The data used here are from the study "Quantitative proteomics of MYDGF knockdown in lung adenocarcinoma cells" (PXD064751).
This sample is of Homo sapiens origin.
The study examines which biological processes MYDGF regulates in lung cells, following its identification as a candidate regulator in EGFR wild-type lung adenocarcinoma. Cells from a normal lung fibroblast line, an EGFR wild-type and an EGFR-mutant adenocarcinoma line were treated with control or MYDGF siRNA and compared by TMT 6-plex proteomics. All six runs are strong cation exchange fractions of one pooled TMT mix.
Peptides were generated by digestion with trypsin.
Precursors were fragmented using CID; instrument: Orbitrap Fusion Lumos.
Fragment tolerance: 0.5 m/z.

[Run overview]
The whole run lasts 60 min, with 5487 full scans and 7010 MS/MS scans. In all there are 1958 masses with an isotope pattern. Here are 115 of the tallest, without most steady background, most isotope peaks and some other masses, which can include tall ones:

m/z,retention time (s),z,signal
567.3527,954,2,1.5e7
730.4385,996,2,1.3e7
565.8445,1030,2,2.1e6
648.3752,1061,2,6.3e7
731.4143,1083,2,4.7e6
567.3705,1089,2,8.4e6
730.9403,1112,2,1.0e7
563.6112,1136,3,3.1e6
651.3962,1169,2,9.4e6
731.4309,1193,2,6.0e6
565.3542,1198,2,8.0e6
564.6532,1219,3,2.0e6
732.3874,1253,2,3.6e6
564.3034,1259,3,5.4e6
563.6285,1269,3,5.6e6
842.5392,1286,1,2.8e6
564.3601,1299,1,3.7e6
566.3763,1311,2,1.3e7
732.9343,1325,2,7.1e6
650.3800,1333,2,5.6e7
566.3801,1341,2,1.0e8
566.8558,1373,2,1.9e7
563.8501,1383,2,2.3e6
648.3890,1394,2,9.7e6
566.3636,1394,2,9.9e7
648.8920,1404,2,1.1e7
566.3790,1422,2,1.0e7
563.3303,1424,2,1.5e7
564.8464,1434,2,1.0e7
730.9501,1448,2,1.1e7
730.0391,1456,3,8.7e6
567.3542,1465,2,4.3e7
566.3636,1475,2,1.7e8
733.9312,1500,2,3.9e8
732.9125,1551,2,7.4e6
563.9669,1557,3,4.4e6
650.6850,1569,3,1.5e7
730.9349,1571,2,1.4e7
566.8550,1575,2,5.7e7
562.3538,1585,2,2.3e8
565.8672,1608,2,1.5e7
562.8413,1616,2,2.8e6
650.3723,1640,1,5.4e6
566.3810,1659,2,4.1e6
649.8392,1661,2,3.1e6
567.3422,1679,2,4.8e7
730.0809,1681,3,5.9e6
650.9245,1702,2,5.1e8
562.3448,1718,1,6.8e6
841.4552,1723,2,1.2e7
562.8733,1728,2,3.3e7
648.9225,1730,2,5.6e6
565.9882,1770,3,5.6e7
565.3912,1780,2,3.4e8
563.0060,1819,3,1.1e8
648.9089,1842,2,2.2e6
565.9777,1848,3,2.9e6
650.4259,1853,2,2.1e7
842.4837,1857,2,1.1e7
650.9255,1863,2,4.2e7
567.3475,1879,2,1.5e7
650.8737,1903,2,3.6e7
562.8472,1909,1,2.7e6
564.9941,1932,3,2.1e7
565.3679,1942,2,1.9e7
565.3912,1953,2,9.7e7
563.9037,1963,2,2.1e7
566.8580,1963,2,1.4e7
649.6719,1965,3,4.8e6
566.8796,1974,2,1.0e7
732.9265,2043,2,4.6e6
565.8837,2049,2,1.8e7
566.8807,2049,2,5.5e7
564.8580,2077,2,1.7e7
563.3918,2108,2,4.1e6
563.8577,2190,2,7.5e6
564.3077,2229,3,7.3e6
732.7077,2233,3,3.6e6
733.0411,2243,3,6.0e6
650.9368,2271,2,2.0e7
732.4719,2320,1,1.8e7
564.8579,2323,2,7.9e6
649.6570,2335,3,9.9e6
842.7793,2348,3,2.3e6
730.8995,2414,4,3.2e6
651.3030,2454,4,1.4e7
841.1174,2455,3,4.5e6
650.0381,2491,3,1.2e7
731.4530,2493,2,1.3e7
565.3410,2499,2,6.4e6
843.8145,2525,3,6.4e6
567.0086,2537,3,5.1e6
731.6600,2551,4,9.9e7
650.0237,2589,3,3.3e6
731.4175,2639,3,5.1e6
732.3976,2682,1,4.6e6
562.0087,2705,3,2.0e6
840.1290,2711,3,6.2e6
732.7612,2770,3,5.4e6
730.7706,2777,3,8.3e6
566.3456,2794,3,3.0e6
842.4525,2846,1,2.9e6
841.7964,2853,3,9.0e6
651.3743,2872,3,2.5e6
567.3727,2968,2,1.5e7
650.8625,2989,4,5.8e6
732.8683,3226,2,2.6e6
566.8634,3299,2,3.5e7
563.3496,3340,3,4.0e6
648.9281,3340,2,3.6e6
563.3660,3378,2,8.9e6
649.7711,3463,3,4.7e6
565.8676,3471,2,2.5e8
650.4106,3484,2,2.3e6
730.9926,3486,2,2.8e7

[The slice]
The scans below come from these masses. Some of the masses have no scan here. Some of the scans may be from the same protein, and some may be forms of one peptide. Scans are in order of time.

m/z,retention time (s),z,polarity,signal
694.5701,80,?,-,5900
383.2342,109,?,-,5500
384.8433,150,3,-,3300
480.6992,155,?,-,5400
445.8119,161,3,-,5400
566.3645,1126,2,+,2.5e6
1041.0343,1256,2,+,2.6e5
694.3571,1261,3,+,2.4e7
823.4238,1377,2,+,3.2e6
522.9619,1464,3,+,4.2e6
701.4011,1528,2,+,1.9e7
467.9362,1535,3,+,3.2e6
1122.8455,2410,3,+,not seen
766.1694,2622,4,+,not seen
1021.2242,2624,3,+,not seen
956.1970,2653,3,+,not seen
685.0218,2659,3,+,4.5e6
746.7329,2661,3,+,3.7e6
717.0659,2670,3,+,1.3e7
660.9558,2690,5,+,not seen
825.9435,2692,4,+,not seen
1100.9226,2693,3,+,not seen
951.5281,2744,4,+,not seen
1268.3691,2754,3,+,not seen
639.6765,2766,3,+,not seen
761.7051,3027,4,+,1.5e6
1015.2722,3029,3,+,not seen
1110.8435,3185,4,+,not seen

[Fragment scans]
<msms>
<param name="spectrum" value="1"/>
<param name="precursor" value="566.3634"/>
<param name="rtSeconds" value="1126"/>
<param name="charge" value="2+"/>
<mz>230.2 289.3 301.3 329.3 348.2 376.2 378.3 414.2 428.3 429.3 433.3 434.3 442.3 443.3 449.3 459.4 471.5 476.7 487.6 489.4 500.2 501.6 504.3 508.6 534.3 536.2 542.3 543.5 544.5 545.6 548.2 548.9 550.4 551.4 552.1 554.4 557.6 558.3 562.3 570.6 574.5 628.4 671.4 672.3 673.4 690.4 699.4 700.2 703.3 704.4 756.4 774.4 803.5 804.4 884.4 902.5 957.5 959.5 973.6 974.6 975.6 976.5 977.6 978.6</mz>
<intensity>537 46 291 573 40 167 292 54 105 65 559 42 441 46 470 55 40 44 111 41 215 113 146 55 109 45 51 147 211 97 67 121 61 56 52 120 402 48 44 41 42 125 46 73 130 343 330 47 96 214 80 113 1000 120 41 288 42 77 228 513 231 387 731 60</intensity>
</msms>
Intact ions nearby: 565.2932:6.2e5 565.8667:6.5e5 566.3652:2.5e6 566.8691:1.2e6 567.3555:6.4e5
Matched peaks: 803.5 = y6 | 329.3 = b1 | 433.3 = y2 | 442.3 = b2 | 557.6 = p-H2O 2+ | 690.4 = y5 | 699.4 = b5 | 301.3 = a1 | 376.2 = y1 | 504.3 = y3 | 673.4 = y5-NH3 | 628.4 = b4 | 804.4 = y6 iso1 | 756.4 = b6 | 672.3 = y5-H2O | 414.2 = a2 | 558.3 = y4-NH3 | 700.2 = b5 iso1 | 671.4 = a5 | 443.3 = b2 iso1 | 434.3 = y2 iso1
First choice: (tmt)-VLDAAGK(tmt)
Estimated probability: 98%

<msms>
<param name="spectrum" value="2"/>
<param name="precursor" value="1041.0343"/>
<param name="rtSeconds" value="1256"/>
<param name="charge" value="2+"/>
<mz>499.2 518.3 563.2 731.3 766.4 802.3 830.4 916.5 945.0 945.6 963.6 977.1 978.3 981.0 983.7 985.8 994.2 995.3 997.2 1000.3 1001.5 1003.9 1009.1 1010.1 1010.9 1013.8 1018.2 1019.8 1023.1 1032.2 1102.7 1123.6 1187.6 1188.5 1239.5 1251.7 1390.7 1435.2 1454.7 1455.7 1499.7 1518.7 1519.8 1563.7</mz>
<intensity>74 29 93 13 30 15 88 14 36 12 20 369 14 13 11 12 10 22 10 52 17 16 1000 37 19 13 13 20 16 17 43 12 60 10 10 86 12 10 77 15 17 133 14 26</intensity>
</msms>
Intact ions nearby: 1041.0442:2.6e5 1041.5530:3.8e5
Matched peaks: 1518.7 = y12 | 563.2 = b3 | 830.4 = b6 | 1251.7 = y9 | 1187.6 = b9-NH3 | 518.3 = y3 | 1563.7 = b12 | 1519.8 = y12 iso1 | 1188.5 = b9-NH3 iso1
First choice: (tmt)-AM(ox)DPAVPNM(diox)MIDAAK(tmt)
Estimated probability: 15%
Competing matches: (tmt)-AM(ox)DPAVPNMM(diox)IDAAK(tmt), 10%
Localization is not certain.

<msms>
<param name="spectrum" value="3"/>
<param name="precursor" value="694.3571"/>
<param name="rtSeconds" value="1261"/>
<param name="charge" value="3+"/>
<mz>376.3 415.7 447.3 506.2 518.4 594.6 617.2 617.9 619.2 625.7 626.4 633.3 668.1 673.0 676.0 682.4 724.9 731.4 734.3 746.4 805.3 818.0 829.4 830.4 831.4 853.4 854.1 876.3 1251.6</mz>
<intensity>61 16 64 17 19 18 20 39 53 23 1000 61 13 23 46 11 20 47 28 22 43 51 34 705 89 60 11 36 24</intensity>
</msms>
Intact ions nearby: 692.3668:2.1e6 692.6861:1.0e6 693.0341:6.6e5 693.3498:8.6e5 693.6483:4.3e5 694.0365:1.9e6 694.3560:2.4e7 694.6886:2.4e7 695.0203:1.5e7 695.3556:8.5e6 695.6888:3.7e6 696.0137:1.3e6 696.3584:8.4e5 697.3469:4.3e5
Matched peaks: 626.4 = y9 2+ | 830.4 = b6 | 831.4 = b6 iso1 | 447.3 = y2 | 633.3 = y4 | 376.3 = y1 | 853.4 = b14 2+ | 731.4 = b5 | 676.0 = y10 2+ | 1251.6 = y9 | 746.4 = y5 | 518.4 = y3
First choice: (tmt)-AM(ox)DPAVPNMM(diox)IDAAK(tmt)
Estimated probability: 45%
Competing matches: (tmt)-AM(ox)DPAVPNM(diox)MIDAAK(tmt), 40%
Localization is not certain.

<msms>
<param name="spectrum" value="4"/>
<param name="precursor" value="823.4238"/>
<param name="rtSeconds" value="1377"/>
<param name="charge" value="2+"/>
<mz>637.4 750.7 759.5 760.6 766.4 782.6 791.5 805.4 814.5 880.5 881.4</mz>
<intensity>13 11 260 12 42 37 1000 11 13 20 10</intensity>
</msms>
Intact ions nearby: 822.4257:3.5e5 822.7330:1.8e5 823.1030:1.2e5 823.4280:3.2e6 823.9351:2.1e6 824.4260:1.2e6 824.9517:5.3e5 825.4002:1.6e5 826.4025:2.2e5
Matched peaks: 766.4 = y4
First choice: (tmt)-QM(ox)M(ox)IDEFNK(tmt)
Estimated probability: 90%

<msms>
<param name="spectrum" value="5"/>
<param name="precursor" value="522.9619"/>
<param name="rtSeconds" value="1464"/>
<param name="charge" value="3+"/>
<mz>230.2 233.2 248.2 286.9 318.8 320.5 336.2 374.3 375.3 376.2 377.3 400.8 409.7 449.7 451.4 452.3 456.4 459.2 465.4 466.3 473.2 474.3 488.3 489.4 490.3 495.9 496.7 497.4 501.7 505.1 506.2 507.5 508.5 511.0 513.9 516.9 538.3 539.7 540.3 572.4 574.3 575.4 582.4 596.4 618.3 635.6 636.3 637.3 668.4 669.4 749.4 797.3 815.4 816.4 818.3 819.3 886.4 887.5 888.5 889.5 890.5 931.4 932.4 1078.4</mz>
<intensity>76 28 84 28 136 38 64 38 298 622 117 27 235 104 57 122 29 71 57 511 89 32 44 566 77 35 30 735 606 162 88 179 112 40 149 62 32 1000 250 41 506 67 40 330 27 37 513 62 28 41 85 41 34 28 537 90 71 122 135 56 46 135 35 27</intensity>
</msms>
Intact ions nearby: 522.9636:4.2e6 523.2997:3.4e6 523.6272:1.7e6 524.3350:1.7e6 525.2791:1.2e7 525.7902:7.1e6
Matched peaks: 539.7 = b7 2+ | 497.4 = y6 2+ | 376.2 = y1 | 489.4 = y2 | 818.3 = b5 | 636.3 = y3 | 466.3 = b6 2+ | 574.3 = b3 | 596.4 = b8 2+ | 375.3 = y4 2+ | 409.7 = b5 2+ | 318.8 = y3 2+ | 931.4 = b6 | 377.3 = y1 iso1 | 819.3 = b5 iso1 | 749.4 = y4 | 490.3 = y2 iso1 | 459.2 = b2 | 575.4 = b3 iso1 | 336.2 = b4 2+ | 637.3 = y3 iso1 | 932.4 = b6 iso1 | 618.3 = y3-H2O | 1078.4 = b7
First choice: (tmt)-QTDPM(ox)IM(ox)LK(tmt)
Estimated probability: 99%

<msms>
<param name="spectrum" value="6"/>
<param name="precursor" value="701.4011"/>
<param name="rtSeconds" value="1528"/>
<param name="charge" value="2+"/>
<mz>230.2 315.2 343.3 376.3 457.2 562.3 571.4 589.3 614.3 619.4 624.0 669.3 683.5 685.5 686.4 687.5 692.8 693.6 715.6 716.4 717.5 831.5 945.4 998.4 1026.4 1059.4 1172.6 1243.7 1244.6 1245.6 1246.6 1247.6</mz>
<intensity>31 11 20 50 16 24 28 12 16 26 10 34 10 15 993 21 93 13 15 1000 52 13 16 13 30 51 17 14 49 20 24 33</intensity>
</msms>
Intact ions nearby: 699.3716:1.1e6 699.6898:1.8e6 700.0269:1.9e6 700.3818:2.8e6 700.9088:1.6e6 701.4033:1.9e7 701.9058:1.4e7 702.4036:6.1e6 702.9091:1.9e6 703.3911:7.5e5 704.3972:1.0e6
Matched peaks: 716.4 = y4 | 686.4 = b4 | 717.5 = y4 iso1 | 1059.4 = y7 | 376.3 = y1 | 669.3 = b4-NH3 | 1026.4 = b7 | 571.4 = b3 | 619.4 = y3 | 562.3 = y2 | 687.5 = b4 iso1 | 343.3 = b1 | 457.2 = b2 | 315.2 = a1
First choice: (tmt)-LNNDPGWK(tmt)
Estimated probability: 99%

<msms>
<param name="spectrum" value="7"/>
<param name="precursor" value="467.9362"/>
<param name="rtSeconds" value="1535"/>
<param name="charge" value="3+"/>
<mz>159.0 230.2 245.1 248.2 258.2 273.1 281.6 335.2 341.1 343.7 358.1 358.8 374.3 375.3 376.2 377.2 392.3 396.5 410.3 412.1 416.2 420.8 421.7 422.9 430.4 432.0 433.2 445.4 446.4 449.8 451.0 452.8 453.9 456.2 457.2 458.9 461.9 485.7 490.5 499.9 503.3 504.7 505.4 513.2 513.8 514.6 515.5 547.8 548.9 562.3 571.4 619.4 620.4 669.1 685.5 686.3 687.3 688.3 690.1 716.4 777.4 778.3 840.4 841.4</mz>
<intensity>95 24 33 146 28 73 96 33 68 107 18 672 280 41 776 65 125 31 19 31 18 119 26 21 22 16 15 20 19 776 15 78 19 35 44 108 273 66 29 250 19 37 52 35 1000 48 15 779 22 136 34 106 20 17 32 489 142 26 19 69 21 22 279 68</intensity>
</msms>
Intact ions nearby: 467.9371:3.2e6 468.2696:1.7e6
Same neutral mass as scan 6, at another charge and at about the same time. The peaks in common include scan 6's b2, b3, b4, y1, y2, y3 and y4.
Matched peaks: 513.8 = b7 2+ | 376.2 = y1 | 358.8 = y4 2+ | 686.3 = b4 | 840.4 = b6 | 461.9 = p-H2O 3+ | 687.3 = b4 iso1 | 562.3 = y2 | 392.3 = b5 2+ | 420.8 = b6 2+ | 343.7 = b4 2+ | 619.4 = y3 | 281.6 = y2 2+ | 159.0 = immonium W | 716.4 = y4 | 841.4 = b6 iso1 | 377.2 = y1 iso1 | 457.2 = b2 | 571.4 = b3 | 620.4 = y3 iso1
First choice: (tmt)-LNNDPGWK(tmt)
Estimated probability: 99%

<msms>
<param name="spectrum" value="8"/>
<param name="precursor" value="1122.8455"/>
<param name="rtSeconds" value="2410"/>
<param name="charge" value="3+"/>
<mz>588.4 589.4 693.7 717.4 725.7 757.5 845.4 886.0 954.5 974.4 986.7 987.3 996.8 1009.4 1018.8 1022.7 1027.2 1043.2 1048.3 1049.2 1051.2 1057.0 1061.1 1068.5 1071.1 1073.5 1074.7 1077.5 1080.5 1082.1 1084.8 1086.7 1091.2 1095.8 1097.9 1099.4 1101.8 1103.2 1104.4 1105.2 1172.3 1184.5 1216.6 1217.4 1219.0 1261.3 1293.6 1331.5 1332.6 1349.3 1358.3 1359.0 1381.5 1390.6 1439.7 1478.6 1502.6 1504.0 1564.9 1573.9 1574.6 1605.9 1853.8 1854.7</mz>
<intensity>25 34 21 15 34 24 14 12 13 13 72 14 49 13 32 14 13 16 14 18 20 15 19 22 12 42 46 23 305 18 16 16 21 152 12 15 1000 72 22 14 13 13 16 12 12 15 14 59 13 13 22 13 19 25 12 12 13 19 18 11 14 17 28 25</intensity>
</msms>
Matched peaks: 1331.5 = b9 | 589.4 = y3 | 1018.8 = y14 2+ | 1853.8 = b13 | 588.4 = b3 | 1390.6 = y20 2+ | 1854.7 = b13 iso1 | 757.5 = y10 2+ | 1332.6 = b9 iso1
First choice: (tmt)-DQDEQEELDFLFDEEM(ox)EQM(ox)DGRK(tmt)
Estimated probability: 90%

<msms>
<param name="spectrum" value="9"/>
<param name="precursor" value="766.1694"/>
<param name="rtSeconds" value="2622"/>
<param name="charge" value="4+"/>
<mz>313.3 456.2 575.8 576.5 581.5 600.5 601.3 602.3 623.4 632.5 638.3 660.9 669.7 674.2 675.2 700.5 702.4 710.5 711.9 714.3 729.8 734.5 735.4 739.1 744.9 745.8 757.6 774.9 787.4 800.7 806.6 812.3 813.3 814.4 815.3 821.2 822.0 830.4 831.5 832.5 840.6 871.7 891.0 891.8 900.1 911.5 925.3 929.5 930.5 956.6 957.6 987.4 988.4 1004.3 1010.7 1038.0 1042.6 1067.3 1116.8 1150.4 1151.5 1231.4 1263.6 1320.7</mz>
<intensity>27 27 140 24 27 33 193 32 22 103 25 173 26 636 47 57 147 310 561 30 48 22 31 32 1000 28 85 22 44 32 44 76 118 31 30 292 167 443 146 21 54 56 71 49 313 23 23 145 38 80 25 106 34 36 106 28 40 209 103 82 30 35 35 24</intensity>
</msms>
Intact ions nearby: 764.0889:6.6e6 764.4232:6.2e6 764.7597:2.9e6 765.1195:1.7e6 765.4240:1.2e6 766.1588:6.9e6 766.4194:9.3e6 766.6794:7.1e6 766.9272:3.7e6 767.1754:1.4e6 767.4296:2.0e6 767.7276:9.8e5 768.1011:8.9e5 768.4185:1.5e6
Matched peaks: 830.4 = y7 | 900.1 = y14 2+ | 710.5 = b10 2+ | 1067.3 = b14 2+ | 601.3 = y5 | 660.9 = b9 2+ | 702.4 = y6 | 831.5 = y7 iso1 | 929.5 = y8 | 813.3 = y7-NH3 | 987.4 = b6 | 1010.7 = b13 2+ | 1116.8 = b15 2+ | 1150.4 = b7 | 956.6 = y15 2+ | 700.5 = y10 2+ | 871.7 = y13 2+ | 1042.6 = y9 | 930.5 = y8 iso1 | 1263.6 = b8 | 1231.4 = b17 2+ | 988.4 = b6 iso1 | 602.3 = y5 iso1 | 814.4 = y7-NH3 iso1 | 1151.5 = b7 iso1 | 1038.0 = y16 2+ | 1320.7 = b9 | 911.5 = y8-H2O
First choice: (tmt)-FNYGFEYLGVQDK(tmt)LVQTPLTDR
Estimated probability: 99%

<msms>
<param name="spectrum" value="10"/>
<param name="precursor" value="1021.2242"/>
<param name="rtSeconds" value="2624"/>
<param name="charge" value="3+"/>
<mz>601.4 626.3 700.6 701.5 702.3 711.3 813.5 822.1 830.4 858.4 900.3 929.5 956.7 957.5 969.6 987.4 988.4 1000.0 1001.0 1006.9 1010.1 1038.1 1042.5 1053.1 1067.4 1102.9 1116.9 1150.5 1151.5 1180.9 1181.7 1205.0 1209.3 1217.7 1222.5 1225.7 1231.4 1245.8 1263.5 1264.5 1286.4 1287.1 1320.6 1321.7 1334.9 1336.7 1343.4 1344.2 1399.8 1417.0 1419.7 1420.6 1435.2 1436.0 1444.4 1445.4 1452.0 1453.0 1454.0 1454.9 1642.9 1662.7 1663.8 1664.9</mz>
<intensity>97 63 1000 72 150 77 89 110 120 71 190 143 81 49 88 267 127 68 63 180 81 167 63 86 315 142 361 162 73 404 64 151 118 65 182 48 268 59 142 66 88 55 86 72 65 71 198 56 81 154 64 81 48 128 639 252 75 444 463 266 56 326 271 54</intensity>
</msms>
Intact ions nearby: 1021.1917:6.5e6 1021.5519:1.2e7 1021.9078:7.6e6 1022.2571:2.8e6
The same neutral mass as scan 9, in a different charge state and at about the same time. Shared peaks include scan 9's y6, y7, y8, y9, y10 2+, y14 2+, y15 2+ and y16 2+.
Matched peaks: 700.6 = y10 2+ | 1444.4 = b21 2+ | 1180.9 = b16 2+ | 1116.9 = b15 2+ | 1662.7 = b12 | 1067.4 = b14 2+ | 1663.8 = b12 iso1 | 1231.4 = b17 2+ | 987.4 = b6 | 1343.4 = y21 2+ | 900.3 = y14 2+ | 1038.1 = y16 2+ | 1150.5 = b7 | 1205.0 = y19 2+ | 702.3 = y6 | 929.5 = y8 | 1102.9 = y17 2+ | 1263.5 = b8 | 988.4 = b6 iso1 | 830.4 = y7 | 822.1 = y12 2+ | 601.4 = y5 | 1286.4 = y20 2+ | 1320.6 = b9 | 956.7 = y15 2+ | 1399.8 = y10 | 711.3 = b4 | 1151.5 = b7 iso1 | 1321.7 = b9 iso1 | 858.4 = b5 | 1336.7 = b19 2+ | 1264.5 = b8 iso1 | 1419.7 = b10 | 626.3 = a3 | 1042.5 = y9 | 1642.9 = y12 | 1435.2 = b21-H2O 2+
First choice: (tmt)-FNYGFEYLGVQDK(tmt)LVQTPLTDR
Estimated probability: 99%

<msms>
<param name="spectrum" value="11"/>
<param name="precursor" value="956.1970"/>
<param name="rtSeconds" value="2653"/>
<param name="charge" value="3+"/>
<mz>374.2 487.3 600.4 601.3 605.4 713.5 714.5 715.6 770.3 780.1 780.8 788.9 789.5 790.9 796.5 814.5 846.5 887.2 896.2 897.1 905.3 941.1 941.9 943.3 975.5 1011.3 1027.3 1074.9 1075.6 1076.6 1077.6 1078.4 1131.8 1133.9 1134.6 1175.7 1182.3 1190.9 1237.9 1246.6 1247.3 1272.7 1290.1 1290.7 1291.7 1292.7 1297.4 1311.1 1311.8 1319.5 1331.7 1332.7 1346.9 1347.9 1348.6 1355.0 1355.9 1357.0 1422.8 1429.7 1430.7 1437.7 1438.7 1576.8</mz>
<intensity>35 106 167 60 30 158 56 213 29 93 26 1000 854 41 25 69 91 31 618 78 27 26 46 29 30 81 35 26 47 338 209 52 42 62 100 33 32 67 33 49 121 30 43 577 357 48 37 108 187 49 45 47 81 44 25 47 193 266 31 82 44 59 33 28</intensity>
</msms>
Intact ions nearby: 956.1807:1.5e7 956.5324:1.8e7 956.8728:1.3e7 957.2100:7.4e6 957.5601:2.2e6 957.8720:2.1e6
Matched peaks: 788.9 = y11 2+ | 896.2 = y13 2+ | 1290.7 = b10 or y20 2+ | 1076.6 = b8 | 715.6 = y10 2+ | 600.4 = b4 | 713.5 = b5 | 1247.3 = y19 2+ | 1311.1 = b19 2+ | 487.3 = b3 | 780.1 = y11-H2O 2+ | 846.5 = y7 | 1429.7 = y10 | 1346.9 = b20 2+ | 1011.3 = b14 2+ | 814.5 = b6 | 601.3 = b4 iso1 | 1437.7 = b11 | 714.5 = b5 iso1 | 1246.6 = b18 2+ | 1332.7 = y9 | 1430.7 = y10 iso1 | 1131.8 = b16 2+ | 374.2 = b2 | 1027.3 = y15 2+ | 1175.7 = b9 | 1438.7 = b11 iso1 | 1272.7 = b10-H2O | 975.5 = y8 | 605.4 = y5 | 1576.8 = y11 | 796.5 = b6-H2O
First choice: (tmt)-GSLIITFDVDFPK(tmt)EQLTEEAR
Estimated probability: 99%

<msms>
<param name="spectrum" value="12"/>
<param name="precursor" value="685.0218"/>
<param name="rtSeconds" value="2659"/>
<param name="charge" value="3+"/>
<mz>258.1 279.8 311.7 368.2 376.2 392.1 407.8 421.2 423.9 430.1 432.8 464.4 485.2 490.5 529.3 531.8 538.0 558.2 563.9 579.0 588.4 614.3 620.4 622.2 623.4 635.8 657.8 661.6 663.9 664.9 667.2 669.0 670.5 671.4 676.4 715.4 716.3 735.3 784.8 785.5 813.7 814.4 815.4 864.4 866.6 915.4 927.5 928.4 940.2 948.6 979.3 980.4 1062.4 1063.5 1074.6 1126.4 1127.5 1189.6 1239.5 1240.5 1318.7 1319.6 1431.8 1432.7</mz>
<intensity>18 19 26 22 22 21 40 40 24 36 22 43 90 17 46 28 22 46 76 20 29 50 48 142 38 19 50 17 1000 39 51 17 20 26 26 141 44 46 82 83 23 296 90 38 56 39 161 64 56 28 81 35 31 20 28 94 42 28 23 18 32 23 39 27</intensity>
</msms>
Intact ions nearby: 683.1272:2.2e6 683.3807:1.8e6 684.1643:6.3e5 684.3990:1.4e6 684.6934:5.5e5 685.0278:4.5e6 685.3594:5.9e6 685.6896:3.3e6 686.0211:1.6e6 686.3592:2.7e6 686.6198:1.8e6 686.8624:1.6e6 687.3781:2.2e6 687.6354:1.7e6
Matched peaks: 814.4 = b5 | 927.5 = b6 | 622.2 = y4 | 715.4 = b4 | 1126.4 = y8 | 485.2 = y3 | 815.4 = b5 iso1 | 784.8 = b11 2+ | 979.3 = y7 | 563.9 = y8 2+ | 928.4 = b6 iso1 | 940.2 = b13 2+ | 866.6 = b12 2+ | 620.4 = y9 2+ | 529.3 = b3 | 735.3 = y5 | 1127.5 = y8 iso1 | 1431.8 = b10 | 864.4 = y6 | 623.4 = y4 iso1 | 980.4 = y7 iso1 | 1318.7 = b9 | 1074.6 = b7 | 1189.6 = b8 | 1432.7 = b10 iso1 | 311.7 = y4 2+ | 1239.5 = y9 | 1319.6 = b9 iso1 | 368.2 = y5 2+ | 432.8 = y6 2+ | 1240.5 = y9 iso1
First choice: (tmt)-EVAWVIFDEIHYM(ox)R
Estimated probability: 99%

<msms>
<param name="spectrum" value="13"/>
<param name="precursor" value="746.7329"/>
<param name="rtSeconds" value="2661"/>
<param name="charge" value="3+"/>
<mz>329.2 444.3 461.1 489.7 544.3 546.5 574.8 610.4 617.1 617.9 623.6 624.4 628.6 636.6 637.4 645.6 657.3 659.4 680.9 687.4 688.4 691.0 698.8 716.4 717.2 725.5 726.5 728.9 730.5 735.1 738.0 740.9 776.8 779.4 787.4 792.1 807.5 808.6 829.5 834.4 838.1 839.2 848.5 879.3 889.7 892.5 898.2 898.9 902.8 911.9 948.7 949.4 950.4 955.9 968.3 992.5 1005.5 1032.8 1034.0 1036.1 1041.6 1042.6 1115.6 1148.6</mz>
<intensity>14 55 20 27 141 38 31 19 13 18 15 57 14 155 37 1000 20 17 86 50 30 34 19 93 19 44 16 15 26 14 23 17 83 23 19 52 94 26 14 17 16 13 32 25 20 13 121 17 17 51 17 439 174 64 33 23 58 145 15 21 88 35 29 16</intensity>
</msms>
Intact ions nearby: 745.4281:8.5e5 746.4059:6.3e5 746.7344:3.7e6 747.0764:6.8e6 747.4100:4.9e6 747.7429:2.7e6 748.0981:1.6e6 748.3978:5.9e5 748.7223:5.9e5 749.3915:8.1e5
Matched peaks: 645.6 = y10 2+ | 949.4 = b6 | 950.4 = b6 iso1 | 636.6 = y10-H2O 2+ | 1032.8 = b15 2+ | 898.2 = y14 2+ | 776.8 = y12 2+ | 1005.5 = y8 | 444.3 = b2 | 687.4 = b4 | 968.3 = b14 2+ | 730.5 = b10 2+ | 779.4 = y6
First choice: (tmt)-VDNEFDQRLLNTFLER
Estimated probability: 99%

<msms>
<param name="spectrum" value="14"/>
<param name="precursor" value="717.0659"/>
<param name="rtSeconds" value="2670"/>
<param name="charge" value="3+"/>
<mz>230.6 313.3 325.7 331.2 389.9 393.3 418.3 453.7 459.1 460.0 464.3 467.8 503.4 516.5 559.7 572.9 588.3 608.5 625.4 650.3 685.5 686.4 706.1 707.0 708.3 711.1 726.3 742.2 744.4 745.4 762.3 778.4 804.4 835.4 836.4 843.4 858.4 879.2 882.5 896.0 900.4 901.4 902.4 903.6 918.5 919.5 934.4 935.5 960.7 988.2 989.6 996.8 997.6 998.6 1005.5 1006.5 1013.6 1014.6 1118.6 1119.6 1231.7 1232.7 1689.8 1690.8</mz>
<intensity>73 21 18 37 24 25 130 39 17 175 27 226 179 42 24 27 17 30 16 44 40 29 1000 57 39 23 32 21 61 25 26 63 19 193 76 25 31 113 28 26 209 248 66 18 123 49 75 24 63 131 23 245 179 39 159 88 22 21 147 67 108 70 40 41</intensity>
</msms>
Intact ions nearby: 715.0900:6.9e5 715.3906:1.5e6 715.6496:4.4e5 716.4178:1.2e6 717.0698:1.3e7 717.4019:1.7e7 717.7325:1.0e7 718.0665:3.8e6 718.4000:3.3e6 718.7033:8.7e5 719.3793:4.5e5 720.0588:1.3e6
Matched peaks: 901.4 = y7-NH3 | 467.8 = b6 2+ | 900.4 = y7-H2O | 835.4 = b5 | 503.4 = b7 2+ | 460.0 = y7 2+ | 1005.5 = b7 | 1118.6 = b8 | 988.2 = b15 2+ | 418.3 = b5 2+ | 918.5 = y7 | 879.2 = y15 2+ | 1231.7 = b9 | 1006.5 = b7 iso1 | 836.4 = b5 iso1 | 934.4 = b6 | 230.6 = y3 2+ | 1232.7 = b9 iso1 | 1119.6 = b8 iso1 | 902.4 = y7-NH3 iso1 | 778.4 = b4 | 919.5 = y7 iso1 | 650.3 = b3 | 516.5 = y8 2+ | 1690.8 = b13 iso1 | 1689.8 = b13 | 331.2 = y2 | 608.5 = y10 2+ | 464.3 = b2 | 572.9 = y9 2+ | 393.3 = b1 | 843.4 = y14 2+ | 559.7 = b8 2+ | 935.5 = b6 iso1 | 711.1 = p-H2O 3+ | 1013.6 = y8-H2O | 313.3 = y2-H2O
First choice: (tmt)-YAWQGVALLPFVDERR
Estimated probability: 99%

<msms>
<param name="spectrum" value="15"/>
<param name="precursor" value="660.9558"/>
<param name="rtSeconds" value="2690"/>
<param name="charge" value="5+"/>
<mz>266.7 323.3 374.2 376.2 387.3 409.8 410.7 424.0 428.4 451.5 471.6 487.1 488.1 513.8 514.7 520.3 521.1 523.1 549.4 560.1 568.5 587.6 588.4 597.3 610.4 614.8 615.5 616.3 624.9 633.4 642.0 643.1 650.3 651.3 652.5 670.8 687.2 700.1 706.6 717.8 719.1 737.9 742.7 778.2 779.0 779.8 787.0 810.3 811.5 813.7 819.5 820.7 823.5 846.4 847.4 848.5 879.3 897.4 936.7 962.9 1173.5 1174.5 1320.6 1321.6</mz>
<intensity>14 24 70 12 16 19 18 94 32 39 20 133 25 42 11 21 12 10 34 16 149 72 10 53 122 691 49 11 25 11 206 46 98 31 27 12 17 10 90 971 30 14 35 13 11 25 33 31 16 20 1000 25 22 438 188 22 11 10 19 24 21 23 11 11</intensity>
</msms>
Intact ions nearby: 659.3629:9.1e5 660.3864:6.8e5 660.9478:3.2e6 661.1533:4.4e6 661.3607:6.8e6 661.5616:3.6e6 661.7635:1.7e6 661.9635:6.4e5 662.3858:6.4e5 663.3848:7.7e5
Matched peaks: 819.5 = y18 3+ or b13-H2O 2+ | 846.4 = b6 | 642.0 = y8 2+ | 847.4 = b6 iso1 | 568.5 = y7 2+ | 487.1 = y6 2+ | 650.3 = b4 | 424.0 = b6 2+ | 706.6 = y9 2+ | 451.5 = y5 2+ | 787.0 = y17 3+ | 651.3 = b4 iso1 | 779.8 = y10 2+ | 624.9 = y13 3+ | 323.3 = y3 2+ | 823.5 = y11 2+
First choice: (tmt)-YAGEPVPFIEPPESFEFYAQQLRK(tmt)
Estimated probability: 99%

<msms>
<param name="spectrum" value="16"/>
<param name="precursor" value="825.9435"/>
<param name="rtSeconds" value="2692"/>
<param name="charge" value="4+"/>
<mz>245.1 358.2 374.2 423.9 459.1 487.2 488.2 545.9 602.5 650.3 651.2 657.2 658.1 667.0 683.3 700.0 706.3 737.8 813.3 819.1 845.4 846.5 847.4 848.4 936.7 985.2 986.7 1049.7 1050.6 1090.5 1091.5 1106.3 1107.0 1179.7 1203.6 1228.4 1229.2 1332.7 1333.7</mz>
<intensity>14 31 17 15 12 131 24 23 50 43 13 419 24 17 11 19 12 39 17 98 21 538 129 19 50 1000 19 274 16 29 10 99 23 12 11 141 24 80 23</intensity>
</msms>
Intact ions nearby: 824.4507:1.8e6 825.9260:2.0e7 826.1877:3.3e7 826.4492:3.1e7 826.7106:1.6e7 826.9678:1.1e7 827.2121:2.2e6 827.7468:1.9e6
Same neutral mass as scan 15, in a different charge state and at about the same time. Shared peaks include scan 15's b4, b6 and y6 2+.
Matched peaks: 985.2 = y14 2+ | 846.5 = b6 | 657.2 = y14 3+ | 1049.7 = y15 2+ | 1228.4 = y18 2+ | 487.2 = y6 2+ | 847.4 = b6 iso1 | 1106.3 = y16 2+ | 819.1 = y18 3+ | 1332.7 = b10 | 602.5 = b9 2+ | 650.3 = b4 | 737.8 = y16 3+ | 358.2 = y1-H2O | 1090.5 = b8 | 1333.7 = b10 iso1 | 545.9 = b8 2+ | 651.2 = b4 iso1 | 1203.6 = b9 | 1091.5 = b8 iso1
First choice: (tmt)-YAGEPVPFIEPPESFEFYAQQLRK(tmt)
Estimated probability: 90%

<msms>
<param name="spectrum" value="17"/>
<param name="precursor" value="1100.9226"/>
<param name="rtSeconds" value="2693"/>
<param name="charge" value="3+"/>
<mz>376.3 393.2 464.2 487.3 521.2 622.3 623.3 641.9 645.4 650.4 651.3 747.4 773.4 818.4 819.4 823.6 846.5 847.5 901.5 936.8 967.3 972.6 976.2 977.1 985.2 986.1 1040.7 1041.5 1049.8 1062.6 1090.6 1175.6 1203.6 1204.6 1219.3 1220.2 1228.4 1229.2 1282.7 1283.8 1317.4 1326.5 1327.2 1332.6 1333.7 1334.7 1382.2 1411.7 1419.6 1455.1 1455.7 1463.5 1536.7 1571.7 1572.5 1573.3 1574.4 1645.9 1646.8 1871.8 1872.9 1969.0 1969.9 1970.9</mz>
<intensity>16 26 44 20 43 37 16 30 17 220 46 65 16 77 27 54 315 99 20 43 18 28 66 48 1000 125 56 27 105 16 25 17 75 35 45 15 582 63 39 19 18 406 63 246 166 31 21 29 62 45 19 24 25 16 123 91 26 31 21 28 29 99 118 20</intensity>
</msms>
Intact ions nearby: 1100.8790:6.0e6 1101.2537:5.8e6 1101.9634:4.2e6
The same neutral mass as scan 16, in a different charge state and at about the same time. Shared peaks include scan 16's b4, b6, b8, b9, b10, y14 2+, y15 2+ and y18 2+.
Matched peaks: 985.2 = y14 2+ | 1228.4 = y18 2+ | 1326.5 = y20 2+ | 846.5 = b6 | 1332.6 = b10 | 650.4 = b4 | 1333.7 = b10 iso1 | 1969.9 = y14 iso1 | 1049.8 = y15 2+ | 1969.0 = y14 | 847.5 = b6 iso1 | 1203.6 = b9 | 747.4 = b5 | 823.6 = y11 2+ | 651.3 = b4 iso1 | 1219.3 = y18-H2O 2+ | 464.2 = b2 | 521.2 = b3 | 1282.7 = y8 | 622.3 = a4 | 1204.6 = b9 iso1 | 1645.9 = y11 | 641.9 = y8 2+ | 972.6 = y6 | 393.2 = b1 | 1090.6 = b8 | 1463.5 = b23 2+ | 1646.8 = y11 iso1 | 901.5 = y5 | 1283.8 = y8 iso1 | 645.4 = y3 | 376.3 = y1
First choice: (tmt)-YAGEPVPFIEPPESFEFYAQQLRK(tmt)
Estimated probability: 99%

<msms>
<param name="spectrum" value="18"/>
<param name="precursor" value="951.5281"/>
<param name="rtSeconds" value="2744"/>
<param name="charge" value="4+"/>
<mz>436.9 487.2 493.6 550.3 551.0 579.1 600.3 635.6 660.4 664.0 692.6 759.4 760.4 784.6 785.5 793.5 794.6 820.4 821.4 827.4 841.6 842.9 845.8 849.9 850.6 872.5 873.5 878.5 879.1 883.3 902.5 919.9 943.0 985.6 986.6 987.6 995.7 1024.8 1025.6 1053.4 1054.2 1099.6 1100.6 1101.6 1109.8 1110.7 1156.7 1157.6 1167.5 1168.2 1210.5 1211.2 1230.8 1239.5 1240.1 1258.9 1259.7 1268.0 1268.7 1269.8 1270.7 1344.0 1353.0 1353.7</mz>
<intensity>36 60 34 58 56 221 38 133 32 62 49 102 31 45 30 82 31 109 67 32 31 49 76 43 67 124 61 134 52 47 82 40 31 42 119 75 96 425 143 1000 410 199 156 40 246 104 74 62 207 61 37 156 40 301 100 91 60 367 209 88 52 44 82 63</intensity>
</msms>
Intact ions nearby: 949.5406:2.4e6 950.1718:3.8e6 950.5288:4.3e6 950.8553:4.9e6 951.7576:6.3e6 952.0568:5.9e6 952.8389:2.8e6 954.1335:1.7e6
Matched peaks: 1053.4 = y18 2+ | 1024.8 = y17 2+ | 1268.0 = y23 2+ | 1239.5 = y22 2+ | 1109.8 = y19 2+ | 579.1 = b9 2+ | 1167.5 = y20 2+ | 1099.6 = b8 | 1100.6 = b8 iso1 | 878.5 = b16 2+ | 635.6 = b10 2+ | 872.5 = b6 | 986.6 = b7 | 820.4 = y8 | 759.4 = b5 | 902.5 = y25 3+ | 1353.0 = y25 2+ | 793.5 = b14 2+ | 987.6 = b7 iso1 | 1156.7 = b9 | 821.4 = y8 iso1 | 1157.6 = b9 iso1 | 873.5 = b6 iso1 | 660.4 = b4 | 760.4 = b5 iso1
First choice: (tmt)-TITDVINIGIGGSDLGPLM(ox)VTEALK(tmt)PYSSGGPR
Estimated probability: 99%

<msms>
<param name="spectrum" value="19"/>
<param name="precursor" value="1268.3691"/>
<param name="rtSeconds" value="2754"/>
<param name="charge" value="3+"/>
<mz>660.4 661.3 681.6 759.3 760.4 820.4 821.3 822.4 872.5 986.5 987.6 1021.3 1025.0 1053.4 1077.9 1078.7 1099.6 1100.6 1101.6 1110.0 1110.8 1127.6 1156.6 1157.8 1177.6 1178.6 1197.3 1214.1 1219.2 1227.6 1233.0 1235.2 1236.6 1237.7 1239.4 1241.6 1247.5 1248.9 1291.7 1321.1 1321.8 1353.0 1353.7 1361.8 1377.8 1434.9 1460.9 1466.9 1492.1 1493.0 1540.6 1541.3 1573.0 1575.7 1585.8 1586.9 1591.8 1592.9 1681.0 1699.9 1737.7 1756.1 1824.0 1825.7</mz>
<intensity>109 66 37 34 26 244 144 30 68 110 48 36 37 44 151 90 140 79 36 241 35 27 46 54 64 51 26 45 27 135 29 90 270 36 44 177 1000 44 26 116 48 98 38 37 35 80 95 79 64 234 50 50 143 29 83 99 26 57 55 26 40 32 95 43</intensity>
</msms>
Same neutral mass as scan 18, at another charge and at about the same time. The peaks in common include scan 18's b5, b6, b7, b8, b9, y8, y19 2+ and y25 2+.
Matched peaks: 820.4 = y8 | 1110.0 = y19 2+ | 821.3 = y8 iso1 | 1099.6 = b8 | 986.5 = b7 | 660.4 = b4 | 1586.9 = b14 iso1 | 1353.0 = y25 2+ | 1585.8 = b14 | 872.5 = b6 | 1177.6 = y9 | 1178.6 = y9 iso1 | 987.6 = b7 iso1 | 1156.6 = b9 | 1361.8 = y11 | 759.3 = b5 | 1756.1 = b16 | 1591.8 = y13
First choice: (tmt)-TITDVINIGIGGSDLGPLM(ox)VTEALK(tmt)PYSSGGPR
Estimated probability: 99%

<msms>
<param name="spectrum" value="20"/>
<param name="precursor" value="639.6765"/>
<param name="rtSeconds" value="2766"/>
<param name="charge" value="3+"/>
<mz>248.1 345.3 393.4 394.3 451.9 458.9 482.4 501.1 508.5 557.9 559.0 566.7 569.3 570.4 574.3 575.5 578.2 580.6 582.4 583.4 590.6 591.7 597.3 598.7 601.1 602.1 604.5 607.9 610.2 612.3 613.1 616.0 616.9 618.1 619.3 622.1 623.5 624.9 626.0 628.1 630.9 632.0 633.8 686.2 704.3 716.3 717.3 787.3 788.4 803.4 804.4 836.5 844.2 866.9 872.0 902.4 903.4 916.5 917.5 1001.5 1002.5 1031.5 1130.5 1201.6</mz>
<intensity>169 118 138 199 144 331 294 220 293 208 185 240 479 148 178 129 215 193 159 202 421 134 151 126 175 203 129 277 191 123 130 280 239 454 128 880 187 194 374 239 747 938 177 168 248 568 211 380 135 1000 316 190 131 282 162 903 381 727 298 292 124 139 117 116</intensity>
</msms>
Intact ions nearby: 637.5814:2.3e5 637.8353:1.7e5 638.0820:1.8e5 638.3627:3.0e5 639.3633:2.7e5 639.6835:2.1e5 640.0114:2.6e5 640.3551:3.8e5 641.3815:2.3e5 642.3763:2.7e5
Matched peaks: 803.4 = b5 | 902.4 = y8 | 916.5 = b6 | 716.3 = y6 | 569.3 = y5 | 903.4 = y8 iso1 | 787.3 = y7 | 458.9 = b6 2+ | 804.4 = b5 iso1 | 917.5 = b6 iso1 | 482.4 = y4 | 508.5 = b7 2+ | 1001.5 = y9 | 704.3 = b4 | 501.1 = y9 2+ | 717.3 = y6 iso1 | 557.9 = y10 2+ | 394.3 = y7 2+ | 836.5 = b13 2+ | 633.8 = p-H2O 3+ | 872.0 = b14 2+ | 570.4 = y5 iso1 | 451.9 = y8 2+ | 788.4 = y7 iso1 | 1002.5 = y9 iso1 | 345.3 = y3 | 1130.5 = b8 | 1201.6 = b9
First choice: (tmt)-EFE(-h2o)SVLVDAFSHVAR
Estimated probability: 35%
Competing matches: (tmt)-E(-h2o)FESVLVDAFSHVAR, 35%; (tmt)-EFES(-h2o)VLVDAFSHVAR, 15%
Localization is not certain.

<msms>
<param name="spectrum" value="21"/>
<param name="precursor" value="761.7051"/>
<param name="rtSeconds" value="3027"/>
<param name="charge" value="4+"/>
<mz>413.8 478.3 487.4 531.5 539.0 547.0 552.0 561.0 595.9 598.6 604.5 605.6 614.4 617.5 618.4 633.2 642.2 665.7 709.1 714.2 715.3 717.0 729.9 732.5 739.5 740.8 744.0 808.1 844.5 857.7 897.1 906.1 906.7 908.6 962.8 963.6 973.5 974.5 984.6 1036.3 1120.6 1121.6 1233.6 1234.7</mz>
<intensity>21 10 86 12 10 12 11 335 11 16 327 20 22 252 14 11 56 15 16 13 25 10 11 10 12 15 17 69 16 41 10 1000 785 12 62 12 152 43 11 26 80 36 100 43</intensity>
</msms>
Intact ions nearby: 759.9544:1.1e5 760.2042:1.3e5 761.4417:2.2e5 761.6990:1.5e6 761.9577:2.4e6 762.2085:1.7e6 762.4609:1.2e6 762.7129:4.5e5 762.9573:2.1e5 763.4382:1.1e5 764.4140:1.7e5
Matched peaks: 906.1 = y14 2+ | 561.0 = b8 2+ | 604.5 = y14 3+ | 617.5 = b9 2+ | 973.5 = b7 | 1233.6 = b9 | 487.4 = b7 2+ | 1120.6 = b8 | 808.1 = y12 2+ | 962.8 = y15 2+ | 642.2 = y15 3+ | 1234.7 = b9 iso1 | 974.5 = b7 iso1 | 1121.6 = b8 iso1 | 1036.3 = y16 2+ | 614.4 = b4
First choice: (tmt)-AELATEEFLPVTPILEGFVILRK(tmt)
Estimated probability: 99%

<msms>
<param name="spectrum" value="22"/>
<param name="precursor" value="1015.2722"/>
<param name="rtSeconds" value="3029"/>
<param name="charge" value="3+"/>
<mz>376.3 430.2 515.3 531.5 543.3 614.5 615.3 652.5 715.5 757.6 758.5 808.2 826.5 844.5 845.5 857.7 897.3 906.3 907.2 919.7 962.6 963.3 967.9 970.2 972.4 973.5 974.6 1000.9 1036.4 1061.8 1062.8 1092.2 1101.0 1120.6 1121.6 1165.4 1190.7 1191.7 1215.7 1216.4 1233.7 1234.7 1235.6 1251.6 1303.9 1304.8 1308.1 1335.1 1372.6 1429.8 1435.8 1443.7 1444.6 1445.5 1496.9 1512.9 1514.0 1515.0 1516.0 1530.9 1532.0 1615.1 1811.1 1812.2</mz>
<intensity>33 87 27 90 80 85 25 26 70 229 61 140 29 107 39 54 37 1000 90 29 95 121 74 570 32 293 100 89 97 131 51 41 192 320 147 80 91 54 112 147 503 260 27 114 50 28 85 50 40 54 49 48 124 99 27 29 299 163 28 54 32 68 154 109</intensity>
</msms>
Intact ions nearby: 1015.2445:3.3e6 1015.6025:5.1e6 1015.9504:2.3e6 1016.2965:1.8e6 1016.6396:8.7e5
Same neutral mass as scan 21, at another charge and at about the same time. Shared peaks include scan 21's b4, b7, b8, b9, y12 2+, y14 2+, y15 2+ and y16 2+.
Matched peaks: 906.3 = y14 2+ | 1233.7 = b9 | 1120.6 = b8 | 1514.0 = y11 | 973.5 = b7 | 1234.7 = b9 iso1 | 757.6 = y11 2+ | 1101.0 = y17 2+ | 1515.0 = y11 iso1 | 1811.1 = y14 | 1121.6 = b8 iso1 | 808.2 = y12 2+ | 1061.8 = y7 | 1251.6 = y20 2+ | 1215.7 = y19 2+ or b9-H2O | 1812.2 = y14 iso1 | 844.5 = b6 | 974.6 = b7 iso1 | 1036.4 = y16 2+ | 962.6 = y15 2+ | 1190.7 = y8 | 531.5 = y7 2+ | 430.2 = b2 | 614.5 = b4 | 1308.1 = y21 2+ | 543.3 = b3 | 1165.4 = y18 2+ | 1615.1 = y12 | 1429.8 = b11 | 1191.7 = y8 iso1 | 1530.9 = b12 | 1062.8 = y7 iso1 | 1303.9 = y9 | 1372.6 = y22 2+ | 845.5 = b6 iso1 | 376.3 = y1 | 1532.0 = b12 iso1 | 826.5 = b6-H2O | 1304.8 = y9 iso1 | 1496.9 = y11-NH3 | 652.5 = y9 2+ | 615.3 = b4 iso1
First choice: (tmt)-AELATEEFLPVTPILEGFVILRK(tmt)
Estimated probability: 99%

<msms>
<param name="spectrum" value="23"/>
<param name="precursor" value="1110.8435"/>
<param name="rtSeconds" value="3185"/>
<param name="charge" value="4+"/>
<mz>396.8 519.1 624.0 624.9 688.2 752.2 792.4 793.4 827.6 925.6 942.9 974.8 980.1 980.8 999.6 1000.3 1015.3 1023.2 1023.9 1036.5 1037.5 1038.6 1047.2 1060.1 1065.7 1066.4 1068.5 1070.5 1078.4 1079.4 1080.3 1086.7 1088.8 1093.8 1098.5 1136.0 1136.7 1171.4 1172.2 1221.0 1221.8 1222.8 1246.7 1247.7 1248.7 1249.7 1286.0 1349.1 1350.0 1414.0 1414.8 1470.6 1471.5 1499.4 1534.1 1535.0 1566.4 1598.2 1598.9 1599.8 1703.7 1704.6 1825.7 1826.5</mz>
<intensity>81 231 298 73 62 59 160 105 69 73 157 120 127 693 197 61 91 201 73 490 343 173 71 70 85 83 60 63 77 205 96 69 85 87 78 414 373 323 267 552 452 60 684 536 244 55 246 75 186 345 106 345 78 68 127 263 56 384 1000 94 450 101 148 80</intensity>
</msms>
Matched peaks: 1246.7 = y9 | 1221.0 = b19 2+ | 1247.7 = y9 iso1 | 1036.5 = y7 | 1136.0 = b17 2+ or b28 3+ | 1598.2 = b26 2+ | 1037.5 = y7 iso1 | 1171.4 = b18 2+ | 624.0 = y9 2+ | 519.1 = y7 2+ | 1079.4 = b16 2+ | 1023.2 = b25 3+ | 999.6 = b24 3+ | 792.4 = y5 | 942.9 = b22 3+ | 1534.1 = b25 2+ | 793.4 = y5 iso1 | 1065.7 = b26 3+ | 396.8 = y5 2+ | 1349.1 = b21 2+ | 688.2 = y10 2+ | 752.2 = y12 2+
First choice: (ac)-M(ox)QEIIASVDHIK(tmt)FDLEIAVEQQLGAQPLPFPGM(ox)DK(tmt)
Estimated probability: 90%

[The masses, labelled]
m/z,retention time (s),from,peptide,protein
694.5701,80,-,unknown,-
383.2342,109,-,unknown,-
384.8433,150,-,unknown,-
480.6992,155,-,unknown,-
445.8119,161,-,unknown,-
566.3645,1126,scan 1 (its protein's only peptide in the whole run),(tmt)-VLDAAGK(tmt),DPYS (rests on one peptide)
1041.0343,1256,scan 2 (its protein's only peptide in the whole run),(tmt)-AM(ox)DPAVPNM(diox)MIDAAK(tmt) (only a guess),"DIAPH1, if the peptide is right (rests on one peptide)"
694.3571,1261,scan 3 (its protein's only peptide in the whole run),(tmt)-AM(ox)DPAVPNMM(diox)IDAAK(tmt) (site uncertain),DIAPH1 (rests on one peptide)
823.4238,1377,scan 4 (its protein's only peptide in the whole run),(tmt)-QM(ox)M(ox)IDEFNK(tmt),KIF23 (rests on one peptide)
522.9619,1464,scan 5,(tmt)-QTDPM(ox)IM(ox)LK(tmt),SMU1
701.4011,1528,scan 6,(tmt)-LNNDPGWK(tmt),XRN2
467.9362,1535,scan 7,(tmt)-LNNDPGWK(tmt),XRN2
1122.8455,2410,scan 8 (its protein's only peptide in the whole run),(tmt)-DQDEQEELDFLFDEEM(ox)EQM(ox)DGRK(tmt),LARP1 (rests on one peptide)
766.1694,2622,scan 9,(tmt)-FNYGFEYLGVQDK(tmt)LVQTPLTDR,DYNC1H1
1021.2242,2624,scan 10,(tmt)-FNYGFEYLGVQDK(tmt)LVQTPLTDR,DYNC1H1
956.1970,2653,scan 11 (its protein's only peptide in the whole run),(tmt)-GSLIITFDVDFPK(tmt)EQLTEEAR,DNAJB11 (rests on one peptide)
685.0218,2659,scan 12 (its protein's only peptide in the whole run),(tmt)-EVAWVIFDEIHYM(ox)R,MTREX (rests on one peptide)
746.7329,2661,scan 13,(tmt)-VDNEFDQRLLNTFLER,DYNC1H1
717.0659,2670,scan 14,(tmt)-YAWQGVALLPFVDERR,XRN2
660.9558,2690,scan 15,(tmt)-YAGEPVPFIEPPESFEFYAQQLRK(tmt),LRPPRC
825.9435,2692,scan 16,(tmt)-YAGEPVPFIEPPESFEFYAQQLRK(tmt),LRPPRC
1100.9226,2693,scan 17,(tmt)-YAGEPVPFIEPPESFEFYAQQLRK(tmt),LRPPRC
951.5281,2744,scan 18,(tmt)-TITDVINIGIGGSDLGPLM(ox)VTEALK(tmt)PYSSGGPR,GPI
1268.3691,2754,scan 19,(tmt)-TITDVINIGIGGSDLGPLM(ox)VTEALK(tmt)PYSSGGPR,GPI
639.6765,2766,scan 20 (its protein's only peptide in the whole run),(tmt)-EFE(-h2o)SVLVDAFSHVAR (site uncertain),RPRD1B (rests on one peptide)
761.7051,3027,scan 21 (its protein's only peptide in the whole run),(tmt)-AELATEEFLPVTPILEGFVILRK(tmt),PSMD2 (rests on one peptide)
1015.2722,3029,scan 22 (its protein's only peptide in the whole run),(tmt)-AELATEEFLPVTPILEGFVILRK(tmt),PSMD2 (rests on one peptide)
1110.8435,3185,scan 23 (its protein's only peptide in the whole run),(ac)-M(ox)QEIIASVDHIK(tmt)FDLEIAVEQQLGAQPLPFPGM(ox)DK(tmt),CPSF4 (rests on one peptide)

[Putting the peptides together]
- Scans 6, 7 and 14: 2 peptides of 5'-3' exoribonuclease 2 (XRN2, Q9H0D6). These scans cover residues 182-189 and 642-657 of its 950 residues.
- Scans 9, 10 and 13: 2 peptides of Cytoplasmic dynein 1 heavy chain 1 (DYNC1H1, Q14204). These scans cover residues 1866-1887 and 4256-4271 of its 4646 residues.